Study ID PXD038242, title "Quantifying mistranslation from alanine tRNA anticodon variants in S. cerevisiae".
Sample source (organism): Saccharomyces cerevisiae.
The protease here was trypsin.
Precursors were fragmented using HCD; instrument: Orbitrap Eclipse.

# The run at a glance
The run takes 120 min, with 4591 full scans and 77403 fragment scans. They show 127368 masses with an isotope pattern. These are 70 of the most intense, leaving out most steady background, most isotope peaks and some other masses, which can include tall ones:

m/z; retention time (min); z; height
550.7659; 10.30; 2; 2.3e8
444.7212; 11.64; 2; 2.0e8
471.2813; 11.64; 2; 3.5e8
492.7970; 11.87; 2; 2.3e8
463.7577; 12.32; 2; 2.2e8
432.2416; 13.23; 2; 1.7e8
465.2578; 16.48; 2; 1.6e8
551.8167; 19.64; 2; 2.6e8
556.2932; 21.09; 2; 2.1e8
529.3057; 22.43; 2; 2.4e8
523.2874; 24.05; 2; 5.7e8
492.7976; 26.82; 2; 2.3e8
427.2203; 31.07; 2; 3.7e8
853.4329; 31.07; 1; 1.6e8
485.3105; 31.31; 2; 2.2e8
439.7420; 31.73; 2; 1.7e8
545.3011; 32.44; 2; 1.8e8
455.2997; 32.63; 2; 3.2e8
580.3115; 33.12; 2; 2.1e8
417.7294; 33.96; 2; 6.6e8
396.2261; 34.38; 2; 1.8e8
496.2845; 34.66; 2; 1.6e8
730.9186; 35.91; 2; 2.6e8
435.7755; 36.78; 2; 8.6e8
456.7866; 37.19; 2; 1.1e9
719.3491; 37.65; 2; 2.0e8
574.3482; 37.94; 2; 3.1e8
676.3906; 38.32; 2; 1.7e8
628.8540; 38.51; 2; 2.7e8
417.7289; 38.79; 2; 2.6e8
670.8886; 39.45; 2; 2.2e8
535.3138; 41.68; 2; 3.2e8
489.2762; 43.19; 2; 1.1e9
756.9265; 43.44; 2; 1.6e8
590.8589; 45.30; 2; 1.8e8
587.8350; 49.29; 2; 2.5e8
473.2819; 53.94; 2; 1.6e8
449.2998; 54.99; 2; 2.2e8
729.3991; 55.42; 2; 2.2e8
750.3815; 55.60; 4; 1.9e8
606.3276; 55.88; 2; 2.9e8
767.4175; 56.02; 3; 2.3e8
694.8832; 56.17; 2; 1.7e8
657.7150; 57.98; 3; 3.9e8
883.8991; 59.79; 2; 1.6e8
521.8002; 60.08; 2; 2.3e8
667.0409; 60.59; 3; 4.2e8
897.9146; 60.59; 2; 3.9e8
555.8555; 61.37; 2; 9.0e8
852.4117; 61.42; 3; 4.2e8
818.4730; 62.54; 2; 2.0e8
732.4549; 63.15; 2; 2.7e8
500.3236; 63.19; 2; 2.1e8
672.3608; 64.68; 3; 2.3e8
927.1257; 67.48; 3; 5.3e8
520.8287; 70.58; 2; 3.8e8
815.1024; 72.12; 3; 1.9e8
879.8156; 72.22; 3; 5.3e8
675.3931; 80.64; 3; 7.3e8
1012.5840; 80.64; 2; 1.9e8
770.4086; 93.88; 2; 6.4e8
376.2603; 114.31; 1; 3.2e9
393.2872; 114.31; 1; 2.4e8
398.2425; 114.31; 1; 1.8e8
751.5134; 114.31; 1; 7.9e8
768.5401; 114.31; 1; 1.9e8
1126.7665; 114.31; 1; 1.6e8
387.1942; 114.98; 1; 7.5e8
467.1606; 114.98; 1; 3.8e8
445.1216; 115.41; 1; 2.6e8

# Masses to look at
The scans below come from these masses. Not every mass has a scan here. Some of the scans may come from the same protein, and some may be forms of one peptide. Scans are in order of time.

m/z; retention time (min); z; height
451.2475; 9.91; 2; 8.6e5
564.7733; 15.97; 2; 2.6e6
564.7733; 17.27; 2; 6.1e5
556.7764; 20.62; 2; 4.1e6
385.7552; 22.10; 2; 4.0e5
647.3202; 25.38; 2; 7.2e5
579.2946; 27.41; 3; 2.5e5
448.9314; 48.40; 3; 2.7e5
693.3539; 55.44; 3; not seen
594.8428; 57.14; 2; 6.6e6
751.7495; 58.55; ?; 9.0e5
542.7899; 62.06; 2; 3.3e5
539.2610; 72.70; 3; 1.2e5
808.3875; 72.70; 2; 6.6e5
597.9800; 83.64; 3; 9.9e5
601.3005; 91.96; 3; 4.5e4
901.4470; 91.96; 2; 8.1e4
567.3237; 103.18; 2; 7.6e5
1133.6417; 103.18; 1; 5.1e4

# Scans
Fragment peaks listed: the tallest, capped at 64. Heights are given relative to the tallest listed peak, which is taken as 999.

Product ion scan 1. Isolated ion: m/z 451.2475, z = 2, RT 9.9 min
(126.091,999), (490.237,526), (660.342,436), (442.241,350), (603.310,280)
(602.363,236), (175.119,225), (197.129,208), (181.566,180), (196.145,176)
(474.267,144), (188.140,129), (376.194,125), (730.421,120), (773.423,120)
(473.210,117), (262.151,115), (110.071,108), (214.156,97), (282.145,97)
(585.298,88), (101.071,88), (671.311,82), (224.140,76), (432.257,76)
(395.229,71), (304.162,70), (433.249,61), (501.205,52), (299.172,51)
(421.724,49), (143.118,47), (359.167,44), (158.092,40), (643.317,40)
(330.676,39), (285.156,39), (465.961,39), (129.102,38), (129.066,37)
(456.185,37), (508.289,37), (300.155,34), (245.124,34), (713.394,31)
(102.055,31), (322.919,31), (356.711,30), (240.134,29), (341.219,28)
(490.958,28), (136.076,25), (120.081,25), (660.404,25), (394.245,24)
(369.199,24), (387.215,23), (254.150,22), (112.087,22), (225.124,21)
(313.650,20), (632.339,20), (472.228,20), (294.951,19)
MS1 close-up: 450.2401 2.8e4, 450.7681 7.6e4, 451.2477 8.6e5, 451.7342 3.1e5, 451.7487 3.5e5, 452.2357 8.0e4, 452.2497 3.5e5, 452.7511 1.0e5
Fragment ions: 101.071 a1, 112.087 immonium R-NH3, 126.091 immonium K(ac)-NH3, 143.118 immonium K(ac), 158.092 y1-NH3, 175.119 y1, 214.156 a2, 224.140 b2-H2O, 225.124 b2-NH3, 245.124 y2-NH3, 262.151 y2, 285.156 int(K[Acetyl]N), 330.676 y5²⁺, 359.167 y3-NH3, 376.194 y3, 387.215 y6²⁺, 394.245 b3-H2O, 395.229 b3-NH3, 442.241 prec-H2O²⁺, 472.228 y4-H2O, 473.210 y4-NH3, 490.237 y4, 508.289 b4-H2O, 643.317 y5-NH3, 660.342 y5, 773.423 y6
Sequence: QLK[Acetyl]NNSR
Certainty: low, 55%
Other possibilities: QIK[Acetyl]NNSR - low, 45%
The sequence fits with Ile and with Leu.

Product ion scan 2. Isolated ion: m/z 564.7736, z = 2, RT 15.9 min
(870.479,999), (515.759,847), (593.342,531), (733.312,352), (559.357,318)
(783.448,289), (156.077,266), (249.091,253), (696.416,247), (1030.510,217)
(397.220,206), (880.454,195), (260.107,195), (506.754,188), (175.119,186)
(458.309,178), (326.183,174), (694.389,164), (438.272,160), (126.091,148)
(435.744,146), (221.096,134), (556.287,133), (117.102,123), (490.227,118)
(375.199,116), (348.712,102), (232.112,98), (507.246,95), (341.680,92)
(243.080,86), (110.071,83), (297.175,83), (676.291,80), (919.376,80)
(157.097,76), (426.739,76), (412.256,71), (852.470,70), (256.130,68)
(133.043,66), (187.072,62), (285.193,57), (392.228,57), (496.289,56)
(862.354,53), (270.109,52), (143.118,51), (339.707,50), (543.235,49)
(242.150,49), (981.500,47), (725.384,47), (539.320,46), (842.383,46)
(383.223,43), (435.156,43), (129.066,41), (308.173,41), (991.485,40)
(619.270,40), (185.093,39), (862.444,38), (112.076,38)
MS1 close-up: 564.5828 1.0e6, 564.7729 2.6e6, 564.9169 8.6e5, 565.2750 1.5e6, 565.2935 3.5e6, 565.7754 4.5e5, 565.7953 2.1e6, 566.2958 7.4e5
Fragment ions: 110.071 immonium H, 126.091 immonium K(ac)-NH3, 143.118 immonium K(ac), 156.077 y1, 185.093 b2-CH4SO, 221.096 a2, 249.091 b2, 297.175 y5²⁺, 308.173 y2-H2O, 326.183 y2, 397.220 y3, 435.156 b4, 438.272 int(PVAK[Acetyl]), 496.289 y4, 593.342 y5, 694.389 y6, 862.444 y8-H2O, 880.454 y8, 981.500 y9
Sequence: M[Oxidation]TGETPVAK[Acetyl]H
Certainty: very high, 99%
Other possibilities: none

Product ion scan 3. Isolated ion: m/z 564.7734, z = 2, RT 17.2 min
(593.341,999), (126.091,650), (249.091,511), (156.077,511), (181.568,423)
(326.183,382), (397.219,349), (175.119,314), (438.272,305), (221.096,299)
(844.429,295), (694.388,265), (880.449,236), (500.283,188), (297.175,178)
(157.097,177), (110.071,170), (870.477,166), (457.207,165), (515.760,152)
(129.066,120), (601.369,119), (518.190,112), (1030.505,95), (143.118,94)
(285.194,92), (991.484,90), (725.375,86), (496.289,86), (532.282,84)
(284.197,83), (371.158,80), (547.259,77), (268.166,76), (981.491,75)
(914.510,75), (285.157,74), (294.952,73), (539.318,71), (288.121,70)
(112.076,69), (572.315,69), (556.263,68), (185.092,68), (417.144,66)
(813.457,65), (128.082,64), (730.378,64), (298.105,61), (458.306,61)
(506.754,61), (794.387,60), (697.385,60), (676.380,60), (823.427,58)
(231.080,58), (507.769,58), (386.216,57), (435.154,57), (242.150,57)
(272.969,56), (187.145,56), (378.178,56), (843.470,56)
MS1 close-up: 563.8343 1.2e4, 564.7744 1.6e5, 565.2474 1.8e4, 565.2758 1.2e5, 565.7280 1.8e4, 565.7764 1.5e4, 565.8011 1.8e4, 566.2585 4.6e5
The same precursor as scan 2. Recurring here: that scan's y2, y3, y4, y5, y5²⁺, y6, y8 and y9.
Fragment ions: 110.071 immonium H, 126.091 immonium K(ac)-NH3, 143.118 immonium K(ac), 156.077 y1, 185.092 b2-CH4SO, 221.096 a2, 231.080 b2-H2O, 242.150 int(AK[Acetyl]), 249.091 b2, 268.166 int(PVA), 288.121 int(TGE), 297.175 y5²⁺, 326.183 y2, 371.158 b4-CH4SO, 397.219 y3, 417.144 b4-H2O, 435.154 b4, 438.272 int(PVAK[Acetyl]), 496.289 y4, 518.190 b5-H2O, 556.263 prec-NH3²⁺, 593.341 y5, 676.380 y6-H2O, 694.388 y6, 823.427 y7, 880.449 y8, 981.491 y9
Sequence: M[Oxidation]TGETPVAK[Acetyl]H
Certainty: very high, 99%
Other possibilities: none

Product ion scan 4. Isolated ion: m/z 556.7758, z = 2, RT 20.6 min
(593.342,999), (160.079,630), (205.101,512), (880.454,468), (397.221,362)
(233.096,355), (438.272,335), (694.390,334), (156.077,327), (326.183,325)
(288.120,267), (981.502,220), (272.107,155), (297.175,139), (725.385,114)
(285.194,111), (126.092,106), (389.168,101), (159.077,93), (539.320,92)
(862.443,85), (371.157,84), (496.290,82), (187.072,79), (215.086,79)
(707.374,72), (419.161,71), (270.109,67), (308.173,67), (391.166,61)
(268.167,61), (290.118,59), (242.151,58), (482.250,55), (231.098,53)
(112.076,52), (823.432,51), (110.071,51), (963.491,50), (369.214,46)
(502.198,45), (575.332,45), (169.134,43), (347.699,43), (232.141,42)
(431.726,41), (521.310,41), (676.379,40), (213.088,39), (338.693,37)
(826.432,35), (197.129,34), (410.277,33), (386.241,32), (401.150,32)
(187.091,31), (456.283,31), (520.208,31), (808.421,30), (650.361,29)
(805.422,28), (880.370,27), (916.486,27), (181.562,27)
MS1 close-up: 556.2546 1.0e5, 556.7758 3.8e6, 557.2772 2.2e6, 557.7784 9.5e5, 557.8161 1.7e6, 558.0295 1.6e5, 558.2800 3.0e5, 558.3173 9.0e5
Compared with scan 3, the neutral mass is about 16.00 Da lighter. Shared peaks include scan 3's y3, y4, y5, y5²⁺, y6, y7, y8 and y9. Moved by the same mass: scan 3's b2 to 233.096, b4 to 419.161.
Fragment ions: 110.071 immonium H, 126.092 immonium K(ac)-NH3, 156.077 y1, 159.077 int(TG), 169.134 int(PV-CO), 187.072 int(GE), 197.129 int(PV), 205.101 a2, 213.088 int(ET-H2O), 215.086 b2-H2O, 231.098 int(ET), 233.096 b2, 242.151 int(AK[Acetyl]), 268.167 int(PVA), 270.109 int(TGE-H2O), 272.107 b3-H2O, 288.120 int(TGE), 290.118 b3, 297.175 y5²⁺, 308.173 y2-H2O, 326.183 y2, 338.693 y6-H2O²⁺, 347.699 y6²⁺, 369.214 int(TPVA), 389.168 int(TGET), 391.166 a4, 397.221 y3, 401.150 b4-H2O, 419.161 b4, 431.726 y8-H2O²⁺, 438.272 int(PVAK[Acetyl]), 482.250 y9-H2O²⁺, 496.290 y4, 502.198 b5-H2O, 520.208 b5, 593.342 y5, 676.379 y6-H2O, 694.390 y6, 805.422 y7-H2O, 823.432 y7, 862.443 y8-H2O, 880.454 y8, 963.491 y9-H2O, 981.502 y9
Sequence: MTGETPVAK[Acetyl]H
Certainty: very high, 99%
Other possibilities: none

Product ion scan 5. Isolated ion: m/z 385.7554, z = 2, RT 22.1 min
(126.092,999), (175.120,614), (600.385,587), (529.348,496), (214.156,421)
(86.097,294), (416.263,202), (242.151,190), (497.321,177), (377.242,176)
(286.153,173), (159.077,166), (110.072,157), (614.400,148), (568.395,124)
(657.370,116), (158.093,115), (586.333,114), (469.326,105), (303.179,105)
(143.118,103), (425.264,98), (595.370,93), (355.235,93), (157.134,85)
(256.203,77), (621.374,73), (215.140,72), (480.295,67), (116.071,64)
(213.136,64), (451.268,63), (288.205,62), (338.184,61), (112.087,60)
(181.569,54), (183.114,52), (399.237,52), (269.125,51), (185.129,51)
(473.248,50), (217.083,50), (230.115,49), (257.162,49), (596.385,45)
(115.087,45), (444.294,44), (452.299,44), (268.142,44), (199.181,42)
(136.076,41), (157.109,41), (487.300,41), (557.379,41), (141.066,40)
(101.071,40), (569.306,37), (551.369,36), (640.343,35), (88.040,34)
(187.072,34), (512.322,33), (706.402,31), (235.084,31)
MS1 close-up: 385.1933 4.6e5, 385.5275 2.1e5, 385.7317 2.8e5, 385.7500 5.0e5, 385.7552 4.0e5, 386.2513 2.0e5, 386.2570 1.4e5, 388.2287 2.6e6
Fragment ions: 86.097 immonium L/I, 112.087 immonium R-NH3, 157.109 y1-H2O, 158.093 y1-NH3, 175.120 y1, 257.162 y2-NH3, 377.242 prec-NH3²⁺, 444.294 y4, 469.326 a5, 480.295 b5-NH3, 497.321 b5, 557.379 y5, 568.395 a6, 596.385 b6, 614.400 y6
Sequence: RGLGLVR
Certainty: high, 90%
Other possibilities: none

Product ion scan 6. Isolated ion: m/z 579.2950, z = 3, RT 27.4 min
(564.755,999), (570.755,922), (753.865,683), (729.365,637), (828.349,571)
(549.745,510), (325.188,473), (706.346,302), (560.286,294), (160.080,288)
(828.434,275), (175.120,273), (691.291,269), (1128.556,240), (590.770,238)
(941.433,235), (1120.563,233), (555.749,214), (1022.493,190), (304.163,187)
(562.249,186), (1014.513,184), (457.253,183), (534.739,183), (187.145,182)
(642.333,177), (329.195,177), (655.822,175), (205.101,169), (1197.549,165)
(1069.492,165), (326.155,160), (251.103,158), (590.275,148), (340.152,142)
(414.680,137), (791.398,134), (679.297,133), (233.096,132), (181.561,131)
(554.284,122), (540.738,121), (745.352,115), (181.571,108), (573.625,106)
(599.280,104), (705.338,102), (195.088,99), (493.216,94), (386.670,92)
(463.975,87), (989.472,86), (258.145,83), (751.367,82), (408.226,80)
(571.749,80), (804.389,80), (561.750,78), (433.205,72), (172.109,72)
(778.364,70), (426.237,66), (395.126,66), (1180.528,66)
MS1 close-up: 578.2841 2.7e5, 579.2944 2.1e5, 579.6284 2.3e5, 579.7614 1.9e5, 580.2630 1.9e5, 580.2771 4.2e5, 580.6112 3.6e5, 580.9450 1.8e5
Fragment ions: 175.120 y1, 304.163 y2, 325.188 b3, 408.226 b4-H2O, 414.680 y6²⁺, 426.237 b4, 433.205 y3, 560.286 y13³⁺, 562.249 y4, 590.275 y9-H2O²⁺, 590.770 y9-NH3²⁺, 599.280 y9²⁺, 655.822 y10²⁺, 691.291 y5, 706.346 y11²⁺, 791.398 y12²⁺, 828.349 y6, 941.433 y7, 1069.492 y8, 1180.528 y9-NH3, 1197.549 y9
Sequence: GPK[Acetyl]TIQQIHEEEER
Certainty: very high, 99%
Other possibilities: none

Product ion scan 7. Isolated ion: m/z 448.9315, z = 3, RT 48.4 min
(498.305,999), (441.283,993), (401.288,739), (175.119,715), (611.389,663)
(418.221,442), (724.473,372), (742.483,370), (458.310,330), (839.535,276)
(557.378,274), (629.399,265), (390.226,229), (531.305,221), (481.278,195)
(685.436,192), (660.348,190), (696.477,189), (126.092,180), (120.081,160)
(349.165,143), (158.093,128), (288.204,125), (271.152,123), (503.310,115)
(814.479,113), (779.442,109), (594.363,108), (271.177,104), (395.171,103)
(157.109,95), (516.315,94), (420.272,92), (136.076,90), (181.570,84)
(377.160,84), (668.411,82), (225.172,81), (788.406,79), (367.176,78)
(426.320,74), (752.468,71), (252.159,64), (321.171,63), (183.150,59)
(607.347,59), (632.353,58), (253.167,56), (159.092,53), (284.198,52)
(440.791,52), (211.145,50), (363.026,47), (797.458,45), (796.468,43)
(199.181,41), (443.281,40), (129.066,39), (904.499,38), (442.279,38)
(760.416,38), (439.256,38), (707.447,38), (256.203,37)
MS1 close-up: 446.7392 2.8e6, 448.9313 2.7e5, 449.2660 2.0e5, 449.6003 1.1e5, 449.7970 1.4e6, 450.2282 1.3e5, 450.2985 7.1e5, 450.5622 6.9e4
Fragment ions: 120.081 immonium F, 126.092 immonium K(ac)-NH3, 157.109 y1-H2O, 158.093 y1-NH3, 175.119 y1, 256.203 int(K[Acetyl]L-CO), 271.152 b2, 271.177 y2-NH3, 284.198 int(K[Acetyl]L), 288.204 y2, 390.226 a3, 418.221 b3, 441.283 y3-NH3, 458.310 y3, 503.310 a4, 531.305 b4, 557.378 y4, 632.353 a5, 660.348 b5, 668.411 y5-NH3, 685.436 y5, 760.416 a6, 788.406 b6, 796.468 y6-H2O, 797.458 y6-NH3, 814.479 y6
Sequence: RNFIEQVK[Acetyl]LR
Certainty: very high, 99%
Other possibilities: none

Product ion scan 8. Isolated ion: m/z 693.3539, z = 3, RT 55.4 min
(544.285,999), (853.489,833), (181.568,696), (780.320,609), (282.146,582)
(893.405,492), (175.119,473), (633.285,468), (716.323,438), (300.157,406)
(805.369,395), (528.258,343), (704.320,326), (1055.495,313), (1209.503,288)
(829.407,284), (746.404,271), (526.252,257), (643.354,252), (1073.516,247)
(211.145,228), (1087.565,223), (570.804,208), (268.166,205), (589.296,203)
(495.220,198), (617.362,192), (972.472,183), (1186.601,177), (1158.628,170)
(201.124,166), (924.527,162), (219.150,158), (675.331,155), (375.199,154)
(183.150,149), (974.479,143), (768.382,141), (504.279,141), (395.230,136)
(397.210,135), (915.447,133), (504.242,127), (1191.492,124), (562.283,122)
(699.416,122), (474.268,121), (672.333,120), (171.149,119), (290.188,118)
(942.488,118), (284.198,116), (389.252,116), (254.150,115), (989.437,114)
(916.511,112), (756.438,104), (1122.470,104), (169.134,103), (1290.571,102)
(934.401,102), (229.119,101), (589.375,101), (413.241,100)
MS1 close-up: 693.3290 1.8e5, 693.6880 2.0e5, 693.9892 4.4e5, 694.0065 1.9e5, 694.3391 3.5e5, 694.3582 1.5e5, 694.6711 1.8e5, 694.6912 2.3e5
Fragment ions: 175.119 y1, 544.285 y5, 643.354 y6, 756.438 y7, 853.489 y8, 924.527 y9
Sequence: EDDK[Acetyl]PK[Acetyl]EEVAPLVPSANR
Certainty: very low, 35%
Other possibilities: none

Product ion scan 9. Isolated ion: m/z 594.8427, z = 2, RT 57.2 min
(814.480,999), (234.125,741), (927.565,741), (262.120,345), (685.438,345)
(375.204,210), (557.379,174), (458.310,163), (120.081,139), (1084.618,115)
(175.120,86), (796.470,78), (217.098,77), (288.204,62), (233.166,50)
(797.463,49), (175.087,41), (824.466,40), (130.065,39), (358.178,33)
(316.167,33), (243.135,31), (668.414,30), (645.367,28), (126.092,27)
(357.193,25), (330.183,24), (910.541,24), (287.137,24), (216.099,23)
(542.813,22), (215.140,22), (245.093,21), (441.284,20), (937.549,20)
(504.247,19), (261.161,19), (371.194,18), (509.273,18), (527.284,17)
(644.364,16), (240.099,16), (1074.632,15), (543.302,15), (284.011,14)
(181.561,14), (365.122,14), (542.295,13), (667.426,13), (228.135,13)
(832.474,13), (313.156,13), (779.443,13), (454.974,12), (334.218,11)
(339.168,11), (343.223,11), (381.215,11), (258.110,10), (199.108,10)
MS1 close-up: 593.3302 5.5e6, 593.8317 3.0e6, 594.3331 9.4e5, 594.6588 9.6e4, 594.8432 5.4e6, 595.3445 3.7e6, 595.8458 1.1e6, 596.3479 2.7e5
Relative to scan 7, this peptide measures about 156.10 Da lighter. The peaks in common include that scan's y1, y2, y3, y4, y5 and y6. Moved by the same mass: that scan's b3 to 262.120 (b2 here), b4 to 375.204 (b3 here), b5 to 504.247 (b4 here).
Fragment ions: 120.081 immonium F, 126.092 immonium K(ac)-NH3, 175.120 y1, 215.140 int(IE-CO), 228.135 int(QV), 233.166 int(FI-CO), 234.125 a2, 240.099 int(EQ-H2O), 243.135 int(IE), 245.093 b2-NH3, 258.110 int(EQ), 261.161 int(FI), 262.120 b2, 288.204 y2, 343.223 y5²⁺, 357.193 b3-H2O, 358.178 b3-NH3, 371.194 int(IEQ), 375.204 b3, 441.284 y3-NH3, 458.310 y3, 504.247 b4, 527.284 int(EQVK[Acetyl]), 557.379 y4, 668.414 y5-NH3, 685.438 y5, 796.470 y6-H2O, 814.480 y6, 910.541 y7-NH3, 927.565 y7, 1074.632 y8
Sequence: NFIEQVK[Acetyl]LR
Certainty: very high, 99%
Other possibilities: none

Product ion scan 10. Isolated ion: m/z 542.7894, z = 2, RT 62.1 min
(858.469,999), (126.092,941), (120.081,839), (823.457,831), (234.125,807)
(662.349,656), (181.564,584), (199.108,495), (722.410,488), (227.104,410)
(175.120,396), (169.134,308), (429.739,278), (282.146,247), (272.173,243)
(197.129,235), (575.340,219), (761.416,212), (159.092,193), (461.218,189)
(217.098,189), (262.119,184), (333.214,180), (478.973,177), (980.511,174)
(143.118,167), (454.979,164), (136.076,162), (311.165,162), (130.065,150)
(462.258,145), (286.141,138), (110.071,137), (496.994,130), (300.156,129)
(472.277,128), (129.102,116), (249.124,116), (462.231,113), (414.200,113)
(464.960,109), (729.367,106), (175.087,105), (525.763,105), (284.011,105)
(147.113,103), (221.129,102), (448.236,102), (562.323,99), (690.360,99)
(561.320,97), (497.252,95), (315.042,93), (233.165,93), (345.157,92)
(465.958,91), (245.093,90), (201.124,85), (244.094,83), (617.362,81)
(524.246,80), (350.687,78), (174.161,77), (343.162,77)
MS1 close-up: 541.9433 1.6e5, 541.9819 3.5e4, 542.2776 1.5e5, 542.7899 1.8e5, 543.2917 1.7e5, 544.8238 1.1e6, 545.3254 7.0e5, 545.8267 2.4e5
Fragment ions: 120.081 immonium F, 129.102 y1-H2O, 147.113 y1, 234.125 a2, 245.093 b2-NH3, 262.119 b2, 333.214 y3, 345.157 b3-H2O, 462.258 y4, 575.340 y5, 722.410 y6, 823.457 y7
Sequence: NFTFLESVK
Certainty: very high, 99%
Other possibilities: none

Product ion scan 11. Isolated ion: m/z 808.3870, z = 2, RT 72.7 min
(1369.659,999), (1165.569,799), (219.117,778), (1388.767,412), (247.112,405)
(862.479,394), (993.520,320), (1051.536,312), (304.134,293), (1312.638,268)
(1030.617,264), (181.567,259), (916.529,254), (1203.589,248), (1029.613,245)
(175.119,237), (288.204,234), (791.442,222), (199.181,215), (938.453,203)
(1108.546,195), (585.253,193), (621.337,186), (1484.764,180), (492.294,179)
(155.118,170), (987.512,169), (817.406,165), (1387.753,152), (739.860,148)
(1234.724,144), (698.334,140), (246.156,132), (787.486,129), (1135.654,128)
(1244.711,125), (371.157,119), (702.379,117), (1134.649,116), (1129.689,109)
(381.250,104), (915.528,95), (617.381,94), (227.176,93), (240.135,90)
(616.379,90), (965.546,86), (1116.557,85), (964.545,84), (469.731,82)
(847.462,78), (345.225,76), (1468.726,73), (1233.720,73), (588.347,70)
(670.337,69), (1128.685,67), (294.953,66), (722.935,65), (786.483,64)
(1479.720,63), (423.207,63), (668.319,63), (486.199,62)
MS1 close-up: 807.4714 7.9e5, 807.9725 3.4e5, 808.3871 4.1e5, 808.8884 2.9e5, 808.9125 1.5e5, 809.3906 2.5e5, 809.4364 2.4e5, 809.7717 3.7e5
Fragment ions: 175.119 y1, 219.117 a2, 240.135 b3-CH4SO, 246.156 y2, 247.112 b2, 304.134 b3, 345.225 y3, 492.294 y4, 621.337 y5, 791.442 y6, 862.479 y7, 993.520 y8, 1108.546 y9, 1165.569 y10, 1312.638 y11, 1369.659 y12, 1468.726 y13
Sequence: M[Oxidation]VGFGDMAK[Acetyl]EFVAR
Certainty: very high, 99%
Other possibilities: none

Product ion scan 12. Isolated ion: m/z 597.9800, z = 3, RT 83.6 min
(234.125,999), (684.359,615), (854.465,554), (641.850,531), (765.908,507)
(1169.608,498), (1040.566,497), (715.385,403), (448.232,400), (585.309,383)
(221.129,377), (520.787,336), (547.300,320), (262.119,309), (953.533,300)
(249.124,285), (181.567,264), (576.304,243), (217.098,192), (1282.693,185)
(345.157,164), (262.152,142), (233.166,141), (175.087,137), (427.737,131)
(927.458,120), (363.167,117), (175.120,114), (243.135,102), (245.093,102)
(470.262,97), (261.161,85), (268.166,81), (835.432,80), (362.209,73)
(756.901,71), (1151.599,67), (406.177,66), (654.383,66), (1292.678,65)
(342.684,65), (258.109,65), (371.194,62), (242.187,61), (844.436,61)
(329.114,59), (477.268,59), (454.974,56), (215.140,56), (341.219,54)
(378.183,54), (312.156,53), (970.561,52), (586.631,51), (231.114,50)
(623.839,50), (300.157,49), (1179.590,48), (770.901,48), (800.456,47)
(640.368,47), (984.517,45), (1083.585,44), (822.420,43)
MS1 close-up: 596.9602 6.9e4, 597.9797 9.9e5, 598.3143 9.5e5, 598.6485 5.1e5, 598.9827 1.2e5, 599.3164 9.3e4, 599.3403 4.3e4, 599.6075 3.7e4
Relative to scan 10, this peptide measures about 707.35 Da heavier. Shared peaks include that scan's b2. Shifted by that mass: that scan's y1 to 854.465 (y6 here), y3 to 1040.566 (y8 here), y4 to 1169.608 (y9 here), y5 to 1282.693 (y10 here).
Fragment ions: 175.120 y1, 215.140 int(LE-CO), 221.129 int(FT-CO), 231.114 int(FT-H2O), 233.166 int(FL-CO), 234.125 a2, 243.135 int(LE), 245.093 b2-NH3, 249.124 int(FT), 261.161 int(FL), 262.119 b2, 262.152 y2, 342.684 y5²⁺, 345.157 b3-H2O, 362.209 int(TFL), 363.167 b3, 427.737 y6²⁺, 448.232 y3, 477.268 y7²⁺, 520.787 y8²⁺, 547.300 y4, 576.304 y9-H2O²⁺, 585.309 y9²⁺, 641.850 y10²⁺, 684.359 y5, 715.385 y11²⁺, 756.901 y12-H2O²⁺, 765.908 y12²⁺, 854.465 y6, 953.533 y7, 1040.566 y8, 1151.599 y9-H2O, 1169.608 y9, 1282.693 y10
Sequence: NFTFLESVK[Acetyl]HVWSR
Certainty: very high, 99%
Other possibilities: none

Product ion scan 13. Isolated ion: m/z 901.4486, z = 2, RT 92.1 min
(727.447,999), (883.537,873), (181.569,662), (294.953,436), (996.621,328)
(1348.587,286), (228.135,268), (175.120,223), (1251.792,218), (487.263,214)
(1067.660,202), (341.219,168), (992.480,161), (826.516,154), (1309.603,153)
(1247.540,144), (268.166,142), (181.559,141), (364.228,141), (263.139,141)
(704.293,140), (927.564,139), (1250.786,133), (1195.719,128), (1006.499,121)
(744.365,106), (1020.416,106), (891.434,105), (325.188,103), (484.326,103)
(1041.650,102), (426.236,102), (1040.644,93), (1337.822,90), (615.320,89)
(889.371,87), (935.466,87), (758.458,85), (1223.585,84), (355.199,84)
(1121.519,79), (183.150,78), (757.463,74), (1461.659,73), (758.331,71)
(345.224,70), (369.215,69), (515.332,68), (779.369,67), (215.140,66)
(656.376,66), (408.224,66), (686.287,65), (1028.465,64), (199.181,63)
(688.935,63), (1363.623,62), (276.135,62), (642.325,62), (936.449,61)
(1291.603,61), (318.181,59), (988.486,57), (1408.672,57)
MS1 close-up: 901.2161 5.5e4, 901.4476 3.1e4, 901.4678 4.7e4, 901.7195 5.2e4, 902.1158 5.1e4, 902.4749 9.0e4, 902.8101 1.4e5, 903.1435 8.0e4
Fragment ions: 175.120 y1, 228.135 b2, 341.219 b3, 758.331 y5, 779.369 y12-NH3²⁺, 889.371 y6, 1020.416 y7, 1247.540 y9, 1348.587 y10
Sequence: LNLLTGK[Acetyl]MMFEC[Carbamidomethyl]FR
Certainty: very high, 99%
Other possibilities: none

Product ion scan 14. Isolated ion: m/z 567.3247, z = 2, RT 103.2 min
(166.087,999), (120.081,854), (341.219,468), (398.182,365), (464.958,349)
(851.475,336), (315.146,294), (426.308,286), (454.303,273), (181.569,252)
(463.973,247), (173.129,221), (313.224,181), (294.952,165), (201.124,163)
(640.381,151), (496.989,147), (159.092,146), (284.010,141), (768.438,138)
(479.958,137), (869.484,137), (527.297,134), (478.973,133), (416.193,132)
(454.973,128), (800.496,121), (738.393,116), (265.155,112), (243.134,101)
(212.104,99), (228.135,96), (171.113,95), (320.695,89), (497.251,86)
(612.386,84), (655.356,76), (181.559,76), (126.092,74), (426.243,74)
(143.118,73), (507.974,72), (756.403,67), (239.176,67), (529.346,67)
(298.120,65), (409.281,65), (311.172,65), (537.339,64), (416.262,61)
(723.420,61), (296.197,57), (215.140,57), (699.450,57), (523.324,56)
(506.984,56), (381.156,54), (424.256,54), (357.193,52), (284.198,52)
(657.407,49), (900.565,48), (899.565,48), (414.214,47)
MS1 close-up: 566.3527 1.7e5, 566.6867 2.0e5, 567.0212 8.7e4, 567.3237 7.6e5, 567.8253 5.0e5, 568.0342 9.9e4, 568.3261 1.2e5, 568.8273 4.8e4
Fragment ions: 120.081 immonium F, 143.118 a2, 159.092 immonium W, 166.087 y1, 171.113 b2, 228.135 int(GLG), 265.155 y2, 284.198 b3, 313.224 a4, 341.219 b4, 357.193 int(GIW), 398.182 int(WQT-H2O), 416.193 int(WQT), 426.308 a5, 454.303 b5, 612.386 a6, 640.381 b6, 768.438 b7, 851.475 b8-H2O, 869.484 b8
Sequence: IGLGIWQTVF
Certainty: very high, 99%
Other possibilities: none

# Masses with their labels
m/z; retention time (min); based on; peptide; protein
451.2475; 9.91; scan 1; QLK[Acetyl]NNSR (I or L uncertain); TIF4631 (or a close relative)
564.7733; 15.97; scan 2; M[Oxidation]TGETPVAK[Acetyl]H; YHM2
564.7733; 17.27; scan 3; M[Oxidation]TGETPVAK[Acetyl]H; YHM2
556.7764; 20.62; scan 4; MTGETPVAK[Acetyl]H; YHM2
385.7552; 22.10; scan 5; RGLGLVR; TIF4631 (or a close relative)
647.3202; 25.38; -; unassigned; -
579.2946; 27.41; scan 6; GPK[Acetyl]TIQQIHEEEER; TIF4631
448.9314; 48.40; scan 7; RNFIEQVK[Acetyl]LR; TIF4631
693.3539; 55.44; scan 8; EDDK[Acetyl]PK[Acetyl]EEVAPLVPSANR (only a guess); TIF4631, if the peptide is right
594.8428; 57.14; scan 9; NFIEQVK[Acetyl]LR; TIF4631
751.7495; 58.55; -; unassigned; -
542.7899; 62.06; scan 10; NFTFLESVK; YHM2
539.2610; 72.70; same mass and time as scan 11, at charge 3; M[Oxidation]VGFGDMAK[Acetyl]EFVAR; YHM2
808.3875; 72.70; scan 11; M[Oxidation]VGFGDMAK[Acetyl]EFVAR; YHM2
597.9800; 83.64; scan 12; NFTFLESVK[Acetyl]HVWSR; YHM2
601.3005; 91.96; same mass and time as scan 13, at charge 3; LNLLTGK[Acetyl]MMFEC[Carbamidomethyl]FR; TIF4631 (or a close relative)
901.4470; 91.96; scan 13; LNLLTGK[Acetyl]MMFEC[Carbamidomethyl]FR; TIF4631 (or a close relative)
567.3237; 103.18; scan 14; IGLGIWQTVF; YHM2
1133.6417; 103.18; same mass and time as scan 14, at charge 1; IGLGIWQTVF; YHM2

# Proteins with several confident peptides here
- Scans 1, 5, 6, 7, 9 and 13: 6 peptides of Eukaryotic initiation factor 4F subunit p150 (TIF4631, P39935). These scans cover residues 207-216, 742-748, 756-769, 860-873 and 876-882 of its 952 residues. 3 of the peptides could also come from a close relative. Scan 8 may belong here too.
- Scans 2, 3, 4, 10, 11, 12 and 14: 5 peptides of Citrate/oxoglutarate carrier protein (YHM2, Q04013). These scans cover residues 53-66 and 281-314 of its 314 residues.